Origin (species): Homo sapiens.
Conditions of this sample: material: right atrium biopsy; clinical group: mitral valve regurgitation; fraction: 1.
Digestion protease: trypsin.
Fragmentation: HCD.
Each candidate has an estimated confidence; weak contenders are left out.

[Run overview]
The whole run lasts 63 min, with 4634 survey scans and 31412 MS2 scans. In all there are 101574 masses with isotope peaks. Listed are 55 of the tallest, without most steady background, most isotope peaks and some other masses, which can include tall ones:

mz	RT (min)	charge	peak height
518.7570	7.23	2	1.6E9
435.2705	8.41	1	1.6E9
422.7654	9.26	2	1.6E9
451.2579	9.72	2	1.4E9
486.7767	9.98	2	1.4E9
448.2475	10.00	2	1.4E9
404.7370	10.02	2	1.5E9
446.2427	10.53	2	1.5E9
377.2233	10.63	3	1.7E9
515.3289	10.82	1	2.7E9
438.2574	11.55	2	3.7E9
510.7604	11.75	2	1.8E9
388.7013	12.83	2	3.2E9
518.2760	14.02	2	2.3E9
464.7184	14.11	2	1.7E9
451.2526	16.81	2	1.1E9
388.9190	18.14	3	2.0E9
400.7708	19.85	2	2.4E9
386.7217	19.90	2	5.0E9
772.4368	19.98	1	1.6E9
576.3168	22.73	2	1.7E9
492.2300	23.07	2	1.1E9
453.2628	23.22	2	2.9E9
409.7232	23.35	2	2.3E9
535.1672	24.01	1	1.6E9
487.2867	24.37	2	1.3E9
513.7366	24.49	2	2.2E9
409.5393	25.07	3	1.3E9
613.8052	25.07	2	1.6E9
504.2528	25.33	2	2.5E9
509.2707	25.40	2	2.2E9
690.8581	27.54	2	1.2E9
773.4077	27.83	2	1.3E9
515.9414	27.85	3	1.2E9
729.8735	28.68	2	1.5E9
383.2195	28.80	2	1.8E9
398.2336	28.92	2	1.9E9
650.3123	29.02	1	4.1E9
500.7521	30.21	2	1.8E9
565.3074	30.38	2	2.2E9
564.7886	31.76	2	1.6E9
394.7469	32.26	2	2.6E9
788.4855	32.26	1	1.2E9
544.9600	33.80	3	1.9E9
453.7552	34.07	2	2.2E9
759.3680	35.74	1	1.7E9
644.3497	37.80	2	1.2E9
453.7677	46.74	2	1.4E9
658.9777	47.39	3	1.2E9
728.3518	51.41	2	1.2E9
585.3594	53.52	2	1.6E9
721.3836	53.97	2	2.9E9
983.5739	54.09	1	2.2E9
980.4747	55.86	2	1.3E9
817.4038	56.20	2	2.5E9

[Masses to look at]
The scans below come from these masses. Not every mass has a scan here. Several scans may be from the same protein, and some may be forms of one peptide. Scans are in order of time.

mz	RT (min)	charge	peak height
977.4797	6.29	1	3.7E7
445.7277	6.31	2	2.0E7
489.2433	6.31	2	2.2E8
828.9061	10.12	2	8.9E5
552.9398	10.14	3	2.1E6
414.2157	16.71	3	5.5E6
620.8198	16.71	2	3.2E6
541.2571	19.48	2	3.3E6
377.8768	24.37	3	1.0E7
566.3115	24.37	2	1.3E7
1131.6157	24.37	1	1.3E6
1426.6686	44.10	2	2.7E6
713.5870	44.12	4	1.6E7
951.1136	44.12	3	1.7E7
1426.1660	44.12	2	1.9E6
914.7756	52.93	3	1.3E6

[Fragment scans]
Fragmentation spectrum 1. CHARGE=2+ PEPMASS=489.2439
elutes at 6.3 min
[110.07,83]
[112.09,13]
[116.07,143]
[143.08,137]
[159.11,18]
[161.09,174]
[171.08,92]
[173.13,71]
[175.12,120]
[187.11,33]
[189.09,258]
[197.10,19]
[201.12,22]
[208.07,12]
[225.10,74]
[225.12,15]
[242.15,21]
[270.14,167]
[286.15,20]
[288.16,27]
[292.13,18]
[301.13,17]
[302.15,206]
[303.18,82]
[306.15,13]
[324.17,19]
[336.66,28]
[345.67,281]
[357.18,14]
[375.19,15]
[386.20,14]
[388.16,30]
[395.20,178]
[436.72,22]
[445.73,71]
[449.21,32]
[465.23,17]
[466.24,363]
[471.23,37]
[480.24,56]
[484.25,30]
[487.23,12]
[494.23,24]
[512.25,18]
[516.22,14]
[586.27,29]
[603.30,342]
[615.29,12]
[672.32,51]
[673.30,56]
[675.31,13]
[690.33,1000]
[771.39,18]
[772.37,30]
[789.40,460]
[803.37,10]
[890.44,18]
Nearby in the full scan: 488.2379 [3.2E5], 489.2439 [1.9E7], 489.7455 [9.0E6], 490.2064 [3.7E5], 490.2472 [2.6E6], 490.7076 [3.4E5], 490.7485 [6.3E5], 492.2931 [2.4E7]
Fragment matches:
175.12,y1
303.18,y2
466.24,y3
603.30,y4
302.15,y4++
690.33,y5
345.67,y5++
789.40,y6
395.20,y6++
890.44,y7
445.73,y7++
189.09,b2
288.16,b3
375.19,b4
512.25,b5
675.31,b6
803.37,b7
286.15,y2-NH3
449.21,y3-NH3
586.27,y4-NH3
672.32,y5-H2O
673.30,y5-NH3
336.66,y5-H2O++
771.39,y6-H2O
772.37,y6-NH3
386.20,y6-H2O++
436.72,y7-H2O++
171.08,b2-H2O
270.14,b3-H2O
357.18,b4-H2O
494.23,b5-H2O
161.09,a2
484.25,a5
480.24,precursor-H2O++
159.11,int(VS-CO)
173.13,int(TV-CO)
187.11,int(VS)
197.10,int(SH-CO)
201.12,int(TV)
225.10,int(SH)
292.13,int(YQ)
301.13,int(HY)
306.15,int(VSH-H2O)
324.17,int(VSH)
388.16,int(SHY)
487.23,int(VSHY)
516.22,int(SHYQ)
110.07,imm H
112.09,imm R-NH3
Suggested sequence: STVSHYQR (confident, 99%)
From: Myomesin-1 (MYOM1, P52179)

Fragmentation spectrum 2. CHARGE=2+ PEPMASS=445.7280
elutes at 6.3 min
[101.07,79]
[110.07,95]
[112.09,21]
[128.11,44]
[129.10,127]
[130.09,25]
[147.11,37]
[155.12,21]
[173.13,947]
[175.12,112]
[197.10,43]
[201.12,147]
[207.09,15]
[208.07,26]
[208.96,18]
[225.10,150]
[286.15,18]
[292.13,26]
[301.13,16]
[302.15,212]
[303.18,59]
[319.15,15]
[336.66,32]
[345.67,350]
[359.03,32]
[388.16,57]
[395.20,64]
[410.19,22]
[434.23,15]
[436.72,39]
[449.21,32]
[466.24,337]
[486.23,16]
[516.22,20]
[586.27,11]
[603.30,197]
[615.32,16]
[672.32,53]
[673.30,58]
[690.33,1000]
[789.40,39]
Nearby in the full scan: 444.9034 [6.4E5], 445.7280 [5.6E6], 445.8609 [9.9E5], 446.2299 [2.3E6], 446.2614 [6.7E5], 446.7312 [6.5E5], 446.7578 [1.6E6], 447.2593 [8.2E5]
Against scan 1, the neutral mass is about 87.03 Da lighter. The two peak together, so the shorter may have broken off the longer in the ion source. Shared peaks include that scan's y2, y3, y4, y4++, y5, y5++, y6 and y6++. Moved by the same mass: scan 1's b3 to 201.12 (b2 here).
Fragment matches:
175.12,y1
303.18,y2
466.24,y3
603.30,y4
302.15,y4++
690.33,y5
345.67,y5++
789.40,y6
395.20,y6++
201.12,b2
286.15,y2-NH3
449.21,y3-NH3
586.27,y4-NH3
672.32,y5-H2O
673.30,y5-NH3
336.66,y5-H2O++
173.13,a2
436.72,precursor-H2O++
197.10,int(SH-CO)
207.09,int(SH-H2O)
225.10,int(SH)
292.13,int(YQ)
301.13,int(HY)
388.16,int(SHY)
516.22,int(SHYQ)
101.07,imm Q
110.07,imm H
112.09,imm R-NH3
Suggested sequence: TVSHYQR (confident, 99%)
From: Myomesin-1 (MYOM1, P52179)

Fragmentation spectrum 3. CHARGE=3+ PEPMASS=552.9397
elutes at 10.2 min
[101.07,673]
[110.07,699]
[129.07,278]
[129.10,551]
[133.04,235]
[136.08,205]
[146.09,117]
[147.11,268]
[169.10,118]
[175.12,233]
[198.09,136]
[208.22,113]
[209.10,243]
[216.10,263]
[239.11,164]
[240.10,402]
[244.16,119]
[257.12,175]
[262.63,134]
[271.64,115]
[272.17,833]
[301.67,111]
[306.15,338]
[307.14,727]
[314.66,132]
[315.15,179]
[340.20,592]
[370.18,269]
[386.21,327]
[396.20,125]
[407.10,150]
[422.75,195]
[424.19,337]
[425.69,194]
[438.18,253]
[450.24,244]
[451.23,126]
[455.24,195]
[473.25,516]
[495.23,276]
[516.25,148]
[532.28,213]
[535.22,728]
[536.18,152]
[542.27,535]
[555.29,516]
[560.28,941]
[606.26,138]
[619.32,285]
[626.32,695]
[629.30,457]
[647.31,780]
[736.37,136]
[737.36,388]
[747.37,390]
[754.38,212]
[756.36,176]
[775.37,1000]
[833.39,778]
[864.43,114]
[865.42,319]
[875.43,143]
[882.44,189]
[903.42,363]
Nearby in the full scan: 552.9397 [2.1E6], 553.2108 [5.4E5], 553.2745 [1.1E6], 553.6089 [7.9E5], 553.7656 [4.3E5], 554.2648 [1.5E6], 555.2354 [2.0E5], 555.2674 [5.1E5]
Fragment matches:
340.20,y3
555.29,y5
626.32,y6
754.38,y7
882.44,y8
386.21,b4
473.25,b5
560.28,b6
647.31,b7
775.37,b8
903.42,b9
516.25,b10++
451.23,y4-NH3
736.37,y7-H2O
737.36,y7-NH3
864.43,y8-H2O
865.42,y8-NH3
455.24,b5-H2O
542.27,b6-H2O
271.64,b6-H2O++
629.30,b7-H2O
315.15,b7-H2O++
532.28,a6
619.32,a7
747.37,a8
875.43,a9
198.09,int(SQ-H2O)
209.10,int(HA)
216.10,int(SQ)
257.12,int(QQ)
424.19,int(ASQH)
101.07,imm Q
110.07,imm H
Suggested sequence: RASASSSQQQASQHAL (confident, 99%)
From: Myomesin-1 (MYOM1, P52179)

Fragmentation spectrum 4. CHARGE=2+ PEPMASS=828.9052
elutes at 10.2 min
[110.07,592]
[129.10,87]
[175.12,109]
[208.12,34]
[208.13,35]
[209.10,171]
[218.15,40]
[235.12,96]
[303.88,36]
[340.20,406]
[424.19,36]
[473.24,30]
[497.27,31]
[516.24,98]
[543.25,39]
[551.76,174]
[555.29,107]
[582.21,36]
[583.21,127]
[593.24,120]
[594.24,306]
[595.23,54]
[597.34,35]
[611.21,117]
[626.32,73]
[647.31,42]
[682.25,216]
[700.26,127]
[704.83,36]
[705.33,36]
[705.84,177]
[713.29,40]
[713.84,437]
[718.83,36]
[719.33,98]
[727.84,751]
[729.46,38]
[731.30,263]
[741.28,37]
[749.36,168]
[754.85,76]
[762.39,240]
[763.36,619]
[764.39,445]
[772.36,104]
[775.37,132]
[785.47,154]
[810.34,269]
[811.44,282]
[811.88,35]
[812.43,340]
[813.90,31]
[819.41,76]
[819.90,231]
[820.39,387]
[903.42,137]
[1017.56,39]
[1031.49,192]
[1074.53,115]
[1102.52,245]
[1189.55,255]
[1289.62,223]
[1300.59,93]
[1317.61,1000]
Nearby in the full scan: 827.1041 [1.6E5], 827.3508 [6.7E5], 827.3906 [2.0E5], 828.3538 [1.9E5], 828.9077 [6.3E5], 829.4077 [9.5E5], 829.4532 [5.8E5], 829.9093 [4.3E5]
Same neutral mass as scan 3, in a different charge state and at about the same time. The peaks in common include scan 3's b5, b7, b8, b9, b10++, y3, y5 and y6.
Fragment matches:
340.20,y3
555.29,y5
626.32,y6
473.24,b5
647.31,b7
775.37,b8
903.42,b9
1031.49,b10
516.24,b10++
1102.52,b11
551.76,b11++
1189.55,b12
1317.61,b13
727.84,b14++
763.36,b15++
543.25,b6-NH3
1300.59,b13-NH3
718.83,b14-H2O++
719.33,b14-NH3++
754.85,b15-NH3++
1074.53,a11
1289.62,a13
819.90,precursor-H2O++
820.39,precursor-NH3++
209.10,int(HA)
424.19,int(ASQH)
110.07,imm H
Suggested sequence: RASASSSQQQASQHAL (confident, 99%)
From: Myomesin-1 (MYOM1, P52179)

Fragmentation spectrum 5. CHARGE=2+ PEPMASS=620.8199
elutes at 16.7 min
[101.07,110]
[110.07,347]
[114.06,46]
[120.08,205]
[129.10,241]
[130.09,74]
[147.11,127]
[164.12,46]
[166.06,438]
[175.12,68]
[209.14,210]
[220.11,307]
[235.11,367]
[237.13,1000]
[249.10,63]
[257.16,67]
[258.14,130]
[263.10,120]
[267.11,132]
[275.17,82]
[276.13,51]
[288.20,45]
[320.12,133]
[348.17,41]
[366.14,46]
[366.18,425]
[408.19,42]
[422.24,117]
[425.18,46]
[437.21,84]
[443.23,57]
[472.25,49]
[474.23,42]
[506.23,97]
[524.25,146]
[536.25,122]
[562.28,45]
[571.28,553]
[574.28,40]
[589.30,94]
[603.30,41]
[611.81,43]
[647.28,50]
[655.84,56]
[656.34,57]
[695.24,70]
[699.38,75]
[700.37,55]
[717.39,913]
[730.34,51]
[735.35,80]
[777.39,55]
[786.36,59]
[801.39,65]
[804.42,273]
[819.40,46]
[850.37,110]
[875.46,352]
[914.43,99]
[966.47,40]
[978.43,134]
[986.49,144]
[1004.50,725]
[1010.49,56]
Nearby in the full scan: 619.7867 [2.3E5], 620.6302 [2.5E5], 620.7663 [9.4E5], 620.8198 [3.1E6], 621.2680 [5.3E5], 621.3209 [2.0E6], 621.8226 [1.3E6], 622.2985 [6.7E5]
Fragment matches:
147.11,y1
275.17,y2
422.24,y3
717.39,y6
804.42,y7
875.46,y8
1004.50,y9
571.28,y10++
237.13,b2
366.18,b3
437.21,b4
524.25,b5
819.40,b8
966.47,b9
129.10,y1-H2O
130.09,y1-NH3
257.16,y2-H2O
258.14,y2-NH3
699.38,y6-H2O
700.37,y6-NH3
986.49,y9-H2O
562.28,y10-H2O++
348.17,b3-H2O
506.23,b5-H2O
801.39,b8-H2O
209.14,a2
611.81,precursor-H2O++
249.10,int(HE-H2O)
267.11,int(HE)
276.13,int(FQ)
425.18,int(HEAS)
443.23,int(PPTF)
474.23,int(PTFQ)
101.07,imm Q
110.07,imm H
120.08,imm F
Suggested sequence: VHEASPPTFQK (confident, 99%)
From: Myomesin-1 (MYOM1, P52179)

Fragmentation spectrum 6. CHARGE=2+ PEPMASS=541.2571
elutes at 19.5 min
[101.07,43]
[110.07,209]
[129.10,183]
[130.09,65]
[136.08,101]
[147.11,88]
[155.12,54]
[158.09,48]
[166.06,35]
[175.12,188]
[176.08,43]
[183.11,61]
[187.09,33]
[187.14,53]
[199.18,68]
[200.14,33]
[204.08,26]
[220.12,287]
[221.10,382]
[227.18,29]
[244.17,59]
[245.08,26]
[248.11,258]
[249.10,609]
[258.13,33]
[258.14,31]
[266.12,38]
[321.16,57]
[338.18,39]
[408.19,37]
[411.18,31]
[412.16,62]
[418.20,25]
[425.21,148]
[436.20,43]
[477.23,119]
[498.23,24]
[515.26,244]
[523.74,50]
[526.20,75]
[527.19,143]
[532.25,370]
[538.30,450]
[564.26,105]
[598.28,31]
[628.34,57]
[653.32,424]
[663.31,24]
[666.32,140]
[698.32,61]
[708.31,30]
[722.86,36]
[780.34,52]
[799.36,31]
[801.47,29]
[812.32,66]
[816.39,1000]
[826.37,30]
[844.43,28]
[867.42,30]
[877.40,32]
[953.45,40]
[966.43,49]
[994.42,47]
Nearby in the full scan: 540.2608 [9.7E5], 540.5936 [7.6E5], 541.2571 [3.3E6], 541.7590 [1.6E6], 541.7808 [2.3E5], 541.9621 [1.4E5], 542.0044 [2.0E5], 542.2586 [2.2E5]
Fragment matches:
175.12,y1
338.18,y2
425.21,y3
538.30,y4
653.32,y5
816.39,y6
953.45,y7
477.23,y7++
266.12,b2
158.09,y1-NH3
321.16,y2-NH3
408.19,y3-NH3
799.36,y6-NH3
248.11,b2-H2O
249.10,b2-NH3
411.18,b3-H2O
412.16,b3-NH3
526.20,b4-H2O
527.19,b4-NH3
101.07,a1
532.25,precursor-H2O++
110.07,imm H
136.08,imm Y
Suggested sequence: QHYDLSYR (confident, 99%)
From: Myomesin-1 (MYOM1, P52179)

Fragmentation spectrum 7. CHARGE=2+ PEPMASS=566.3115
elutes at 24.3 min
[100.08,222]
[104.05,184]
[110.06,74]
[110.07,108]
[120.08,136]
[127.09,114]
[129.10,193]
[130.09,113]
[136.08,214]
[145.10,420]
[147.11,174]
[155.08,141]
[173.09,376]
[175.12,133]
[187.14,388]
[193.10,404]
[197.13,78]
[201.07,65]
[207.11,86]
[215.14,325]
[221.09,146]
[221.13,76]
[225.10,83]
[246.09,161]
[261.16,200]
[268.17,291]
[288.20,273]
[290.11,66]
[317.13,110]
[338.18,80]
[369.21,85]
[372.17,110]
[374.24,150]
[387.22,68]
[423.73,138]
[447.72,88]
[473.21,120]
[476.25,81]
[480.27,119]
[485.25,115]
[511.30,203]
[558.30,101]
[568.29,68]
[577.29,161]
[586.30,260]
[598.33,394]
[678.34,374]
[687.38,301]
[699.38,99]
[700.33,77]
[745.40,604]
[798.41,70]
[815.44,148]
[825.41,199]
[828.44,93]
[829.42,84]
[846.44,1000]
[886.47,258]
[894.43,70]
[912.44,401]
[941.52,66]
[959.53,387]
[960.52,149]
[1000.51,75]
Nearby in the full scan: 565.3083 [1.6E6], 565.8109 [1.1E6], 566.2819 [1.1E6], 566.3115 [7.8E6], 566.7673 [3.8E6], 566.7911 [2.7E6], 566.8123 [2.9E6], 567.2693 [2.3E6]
Fragment matches:
147.11,y1
261.16,y2
374.24,y3
511.30,y4
598.33,y5
745.40,y6
846.44,y7
423.73,y7++
959.53,y8
480.27,y8++
173.09,b2
387.22,b4
129.10,y1-H2O
130.09,y1-NH3
828.44,y7-H2O
829.42,y7-NH3
941.52,y8-H2O
155.08,b2-H2O
268.17,b3-H2O
369.21,b4-H2O
145.10,a2
187.14,int(TL-CO)
197.13,int(TL-H2O)
215.14,int(TL)
225.10,int(SH)
338.18,int(SHL)
372.17,int(FSH)
473.21,int(TFSH)
485.25,int(FSHL)
110.07,imm H
120.08,imm F
Suggested sequence: ATLTFSHLNK (confident, 99%)
From: Myomesin-1 (MYOM1, P52179)

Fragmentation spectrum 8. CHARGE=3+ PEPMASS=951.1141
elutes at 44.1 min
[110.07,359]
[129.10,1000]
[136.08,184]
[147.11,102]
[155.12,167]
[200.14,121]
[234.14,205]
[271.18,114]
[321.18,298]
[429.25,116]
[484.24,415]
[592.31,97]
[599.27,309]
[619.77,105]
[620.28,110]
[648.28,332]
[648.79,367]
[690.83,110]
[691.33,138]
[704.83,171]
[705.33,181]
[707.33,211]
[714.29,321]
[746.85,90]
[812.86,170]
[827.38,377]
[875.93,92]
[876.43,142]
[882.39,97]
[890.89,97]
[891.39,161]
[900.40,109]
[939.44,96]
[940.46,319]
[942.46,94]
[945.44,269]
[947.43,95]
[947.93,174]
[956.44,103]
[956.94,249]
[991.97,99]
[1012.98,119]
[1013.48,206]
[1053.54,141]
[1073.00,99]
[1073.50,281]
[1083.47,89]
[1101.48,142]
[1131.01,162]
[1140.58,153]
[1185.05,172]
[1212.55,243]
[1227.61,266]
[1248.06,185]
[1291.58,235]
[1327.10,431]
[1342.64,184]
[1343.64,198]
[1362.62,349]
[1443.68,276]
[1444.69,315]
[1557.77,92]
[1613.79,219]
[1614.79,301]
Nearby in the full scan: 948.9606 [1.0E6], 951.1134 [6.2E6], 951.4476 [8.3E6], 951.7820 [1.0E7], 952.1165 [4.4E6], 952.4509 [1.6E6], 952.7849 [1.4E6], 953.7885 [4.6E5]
Fragment matches:
147.11,y1
234.14,y2
321.18,y3
484.24,y4
599.27,y5
714.29,y6
827.38,y7
940.46,y8
1053.54,y9
1140.58,y10
1227.61,y11
1342.64,y12
1443.68,y13
1613.79,y15
875.93,y16++
1073.00,y20++
200.14,b2
271.18,b3
429.25,b5
592.31,b6
707.33,b7
1101.48,b11
619.77,b12++
648.28,b13++
704.83,b14++
812.86,b16++
956.44,b19++
1012.98,b20++
129.10,y1-H2O
1083.47,b11-H2O
890.89,b18-H2O++
947.43,b19-H2O++
947.93,b19-NH3++
945.44,precursor-NH3+++
110.07,imm H
136.08,imm Y
620.28,b12++ iso1
648.79,b13++ iso1
705.33,b14++ iso1
876.43,y16++ iso1
891.39,b18-H2O++ iso1
1013.48,b20++ iso1
1343.64,y12 iso1
1444.69,y13 iso1
1614.79,y15 iso1
Suggested sequence: KAASAYDYGSSHGLTDSSLLLDDYSSK (confident, 99%)
From: Myomesin-1 (MYOM1, P52179)

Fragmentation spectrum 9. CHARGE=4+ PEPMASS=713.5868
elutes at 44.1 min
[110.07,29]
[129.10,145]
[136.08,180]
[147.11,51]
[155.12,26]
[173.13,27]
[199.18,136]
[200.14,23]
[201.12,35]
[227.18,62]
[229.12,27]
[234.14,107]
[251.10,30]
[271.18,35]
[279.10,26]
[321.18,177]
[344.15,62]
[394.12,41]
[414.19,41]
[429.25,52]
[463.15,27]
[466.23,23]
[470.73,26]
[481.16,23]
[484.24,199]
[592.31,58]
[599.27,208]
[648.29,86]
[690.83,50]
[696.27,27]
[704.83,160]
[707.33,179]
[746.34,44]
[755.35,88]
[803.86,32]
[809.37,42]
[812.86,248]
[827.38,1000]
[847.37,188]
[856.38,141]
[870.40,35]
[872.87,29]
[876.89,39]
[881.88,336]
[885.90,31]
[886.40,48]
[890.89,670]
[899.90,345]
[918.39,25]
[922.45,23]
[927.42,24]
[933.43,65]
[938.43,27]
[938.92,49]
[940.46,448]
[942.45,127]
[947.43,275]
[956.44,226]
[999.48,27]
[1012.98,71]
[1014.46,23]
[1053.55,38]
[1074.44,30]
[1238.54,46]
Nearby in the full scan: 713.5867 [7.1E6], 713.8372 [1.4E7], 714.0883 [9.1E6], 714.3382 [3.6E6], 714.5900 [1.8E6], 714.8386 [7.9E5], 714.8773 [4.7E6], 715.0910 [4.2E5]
Same neutral mass as scan 8, at another charge and at about the same time. The peaks in common include scan 8's y1, y2, y3, y4, y5, y7, y8 and y9.
Fragment matches:
147.11,y1
234.14,y2
321.18,y3
484.24,y4
599.27,y5
827.38,y7
414.19,y7++
940.46,y8
470.73,y8++
1053.55,y9
200.14,b2
271.18,b3
429.25,b5
592.31,b6
707.33,b7
870.40,b8
927.42,b9
1238.54,b12
648.29,b13++
704.83,b14++
755.35,b15++
812.86,b16++
856.38,b17++
899.90,b18++
956.44,b19++
1012.98,b20++
129.10,y1-H2O
466.23,y4-H2O
809.37,y7-H2O
922.45,y8-H2O
746.34,b15-H2O++
803.86,b16-H2O++
847.37,b17-H2O++
890.89,b18-H2O++
947.43,b19-H2O++
173.13,int(SL-CO)
199.18,int(LL-CO)
201.12,int(SL)
227.18,int(LL)
229.12,int(LD)
251.10,int(YS)
279.10,int(YD)
344.15,int(LDD)
394.12,int(DDY)
481.16,int(DDYS)
110.07,imm H
136.08,imm Y
Suggested sequence: KAASAYDYGSSHGLTDSSLLLDDYSSK (confident, 99%)
From: Myomesin-1 (MYOM1, P52179)

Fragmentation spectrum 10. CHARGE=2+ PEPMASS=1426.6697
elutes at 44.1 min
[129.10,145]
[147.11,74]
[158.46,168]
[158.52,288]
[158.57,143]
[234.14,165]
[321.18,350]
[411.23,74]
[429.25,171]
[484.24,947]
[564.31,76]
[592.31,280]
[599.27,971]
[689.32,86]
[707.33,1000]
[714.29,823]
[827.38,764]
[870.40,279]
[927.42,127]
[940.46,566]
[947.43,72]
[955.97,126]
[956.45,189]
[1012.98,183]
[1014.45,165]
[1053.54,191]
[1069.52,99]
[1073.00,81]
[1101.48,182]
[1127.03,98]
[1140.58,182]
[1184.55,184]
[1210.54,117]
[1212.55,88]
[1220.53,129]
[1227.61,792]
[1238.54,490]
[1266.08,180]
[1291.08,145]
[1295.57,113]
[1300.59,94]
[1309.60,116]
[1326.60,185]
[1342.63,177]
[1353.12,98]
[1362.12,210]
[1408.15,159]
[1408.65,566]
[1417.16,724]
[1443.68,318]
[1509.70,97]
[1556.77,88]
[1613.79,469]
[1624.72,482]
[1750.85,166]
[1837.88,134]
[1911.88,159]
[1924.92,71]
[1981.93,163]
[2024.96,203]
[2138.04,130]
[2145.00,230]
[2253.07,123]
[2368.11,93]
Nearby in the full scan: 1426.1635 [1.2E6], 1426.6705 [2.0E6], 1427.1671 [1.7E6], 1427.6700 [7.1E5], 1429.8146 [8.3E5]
Fragment matches:
147.11,y1
234.14,y2
321.18,y3
484.24,y4
599.27,y5
714.29,y6
827.38,y7
940.46,y8
1053.54,y9
1140.58,y10
1227.61,y11
1342.63,y12
1443.68,y13
1556.77,y14
1613.79,y15
1750.85,y16
1837.88,y17
1924.92,y18
1981.93,y19
2145.00,y20
1073.00,y20++
1291.08,y24++
1326.60,y25++
1362.12,y26++
429.25,b5
592.31,b6
707.33,b7
870.40,b8
927.42,b9
1014.45,b10
1101.48,b11
1238.54,b12
1295.57,b13
1408.65,b14
1509.70,b15
1624.72,b16
1911.88,b19
2024.96,b20
1012.98,b20++
2138.04,b21
1069.52,b21++
2253.07,b22
1127.03,b22++
2368.11,b23
1184.55,b23++
1266.08,b24++
1309.60,b25++
1353.12,b26++
129.10,y1-H2O
411.23,b5-H2O
689.32,b7-H2O
1220.53,b12-H2O
947.43,b19-H2O++
1300.59,b25-H2O++
564.31,a6
1210.54,a12
1417.16,precursor-H2O++
Suggested sequence: KAASAYDYGSSHGLTDSSLLLDDYSSK selected as M+1 (confident, 99%)
From: Myomesin-1 (MYOM1, P52179)

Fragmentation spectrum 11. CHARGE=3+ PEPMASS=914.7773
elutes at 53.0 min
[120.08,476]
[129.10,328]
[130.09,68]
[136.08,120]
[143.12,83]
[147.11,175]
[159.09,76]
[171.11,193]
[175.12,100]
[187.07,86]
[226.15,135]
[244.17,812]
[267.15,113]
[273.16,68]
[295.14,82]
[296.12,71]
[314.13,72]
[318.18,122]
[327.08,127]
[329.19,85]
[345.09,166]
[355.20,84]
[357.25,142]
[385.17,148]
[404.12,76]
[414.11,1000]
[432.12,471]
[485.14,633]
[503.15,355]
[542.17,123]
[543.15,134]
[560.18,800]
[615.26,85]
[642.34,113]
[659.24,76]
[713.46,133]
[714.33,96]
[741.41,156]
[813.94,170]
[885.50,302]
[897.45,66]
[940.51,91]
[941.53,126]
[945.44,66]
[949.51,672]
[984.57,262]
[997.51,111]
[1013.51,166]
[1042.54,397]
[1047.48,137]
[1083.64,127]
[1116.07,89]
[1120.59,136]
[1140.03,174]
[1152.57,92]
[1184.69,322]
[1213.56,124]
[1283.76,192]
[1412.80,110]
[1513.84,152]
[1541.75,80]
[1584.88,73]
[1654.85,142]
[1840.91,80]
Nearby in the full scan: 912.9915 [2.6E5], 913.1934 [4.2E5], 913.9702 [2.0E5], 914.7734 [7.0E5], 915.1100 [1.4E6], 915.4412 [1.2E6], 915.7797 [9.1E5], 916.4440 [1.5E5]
Fragment matches:
147.11,y1
244.17,y2
357.25,y3
713.46,y6
885.50,y8
984.57,y9
1083.64,y10
1184.69,y11
1283.76,y12
1412.80,y13
1513.84,y14
1584.88,y15
949.51,y18++
1042.54,y20++
1120.59,y22++
345.09,b3
432.12,b4
503.15,b5
560.18,b6
659.24,b7
129.10,y1-H2O
130.09,y1-NH3
226.15,y2-H2O
940.51,y18-H2O++
327.08,b3-H2O
414.11,b4-H2O
485.14,b5-H2O
542.17,b6-H2O
543.15,b6-NH3
404.12,a4
187.07,int(GE)
296.12,int(EPS-H2O)
314.13,int(EPS)
385.17,int(PSEA)
615.26,int(PSEATE)
Suggested sequence: C(+39.99)SNSAGVGEPSEATEVTVVGDKLDIPK (likely, 70%)
From: Myomesin-1 (MYOM1, P52179), if the peptide is right

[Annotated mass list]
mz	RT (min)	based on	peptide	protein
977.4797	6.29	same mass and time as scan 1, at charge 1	STVSHYQR	MYOM1
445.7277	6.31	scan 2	TVSHYQR	MYOM1
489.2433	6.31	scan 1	STVSHYQR	MYOM1
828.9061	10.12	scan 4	RASASSSQQQASQHAL	MYOM1
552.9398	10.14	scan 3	RASASSSQQQASQHAL	MYOM1
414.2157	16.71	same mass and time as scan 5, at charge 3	VHEASPPTFQK	MYOM1
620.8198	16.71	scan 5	VHEASPPTFQK	MYOM1
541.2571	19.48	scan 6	QHYDLSYR	MYOM1
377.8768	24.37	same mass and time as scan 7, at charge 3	ATLTFSHLNK	MYOM1
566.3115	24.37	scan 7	ATLTFSHLNK	MYOM1
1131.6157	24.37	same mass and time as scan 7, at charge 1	ATLTFSHLNK	MYOM1
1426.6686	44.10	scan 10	KAASAYDYGSSHGLTDSSLLLDDYSSK selected as M+1	MYOM1
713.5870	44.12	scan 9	KAASAYDYGSSHGLTDSSLLLDDYSSK	MYOM1
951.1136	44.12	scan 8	KAASAYDYGSSHGLTDSSLLLDDYSSK	MYOM1
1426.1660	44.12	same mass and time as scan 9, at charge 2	KAASAYDYGSSHGLTDSSLLLDDYSSK	MYOM1
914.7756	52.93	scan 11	C(+39.99)SNSAGVGEPSEATEVTVVGDKLDIPK (uncertain)	MYOM1, if the peptide is right

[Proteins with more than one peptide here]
- Scans 1, 2, 3, 4, 5, 6, 7, 8, 9 and 10: 7 peptides of Myomesin-1 (MYOM1, P52179). These scans cover residues 11-18, 24-31, 63-78, 85-111, 465-474 and 861-871 of its 1685 residues. Scan 11 may belong here too.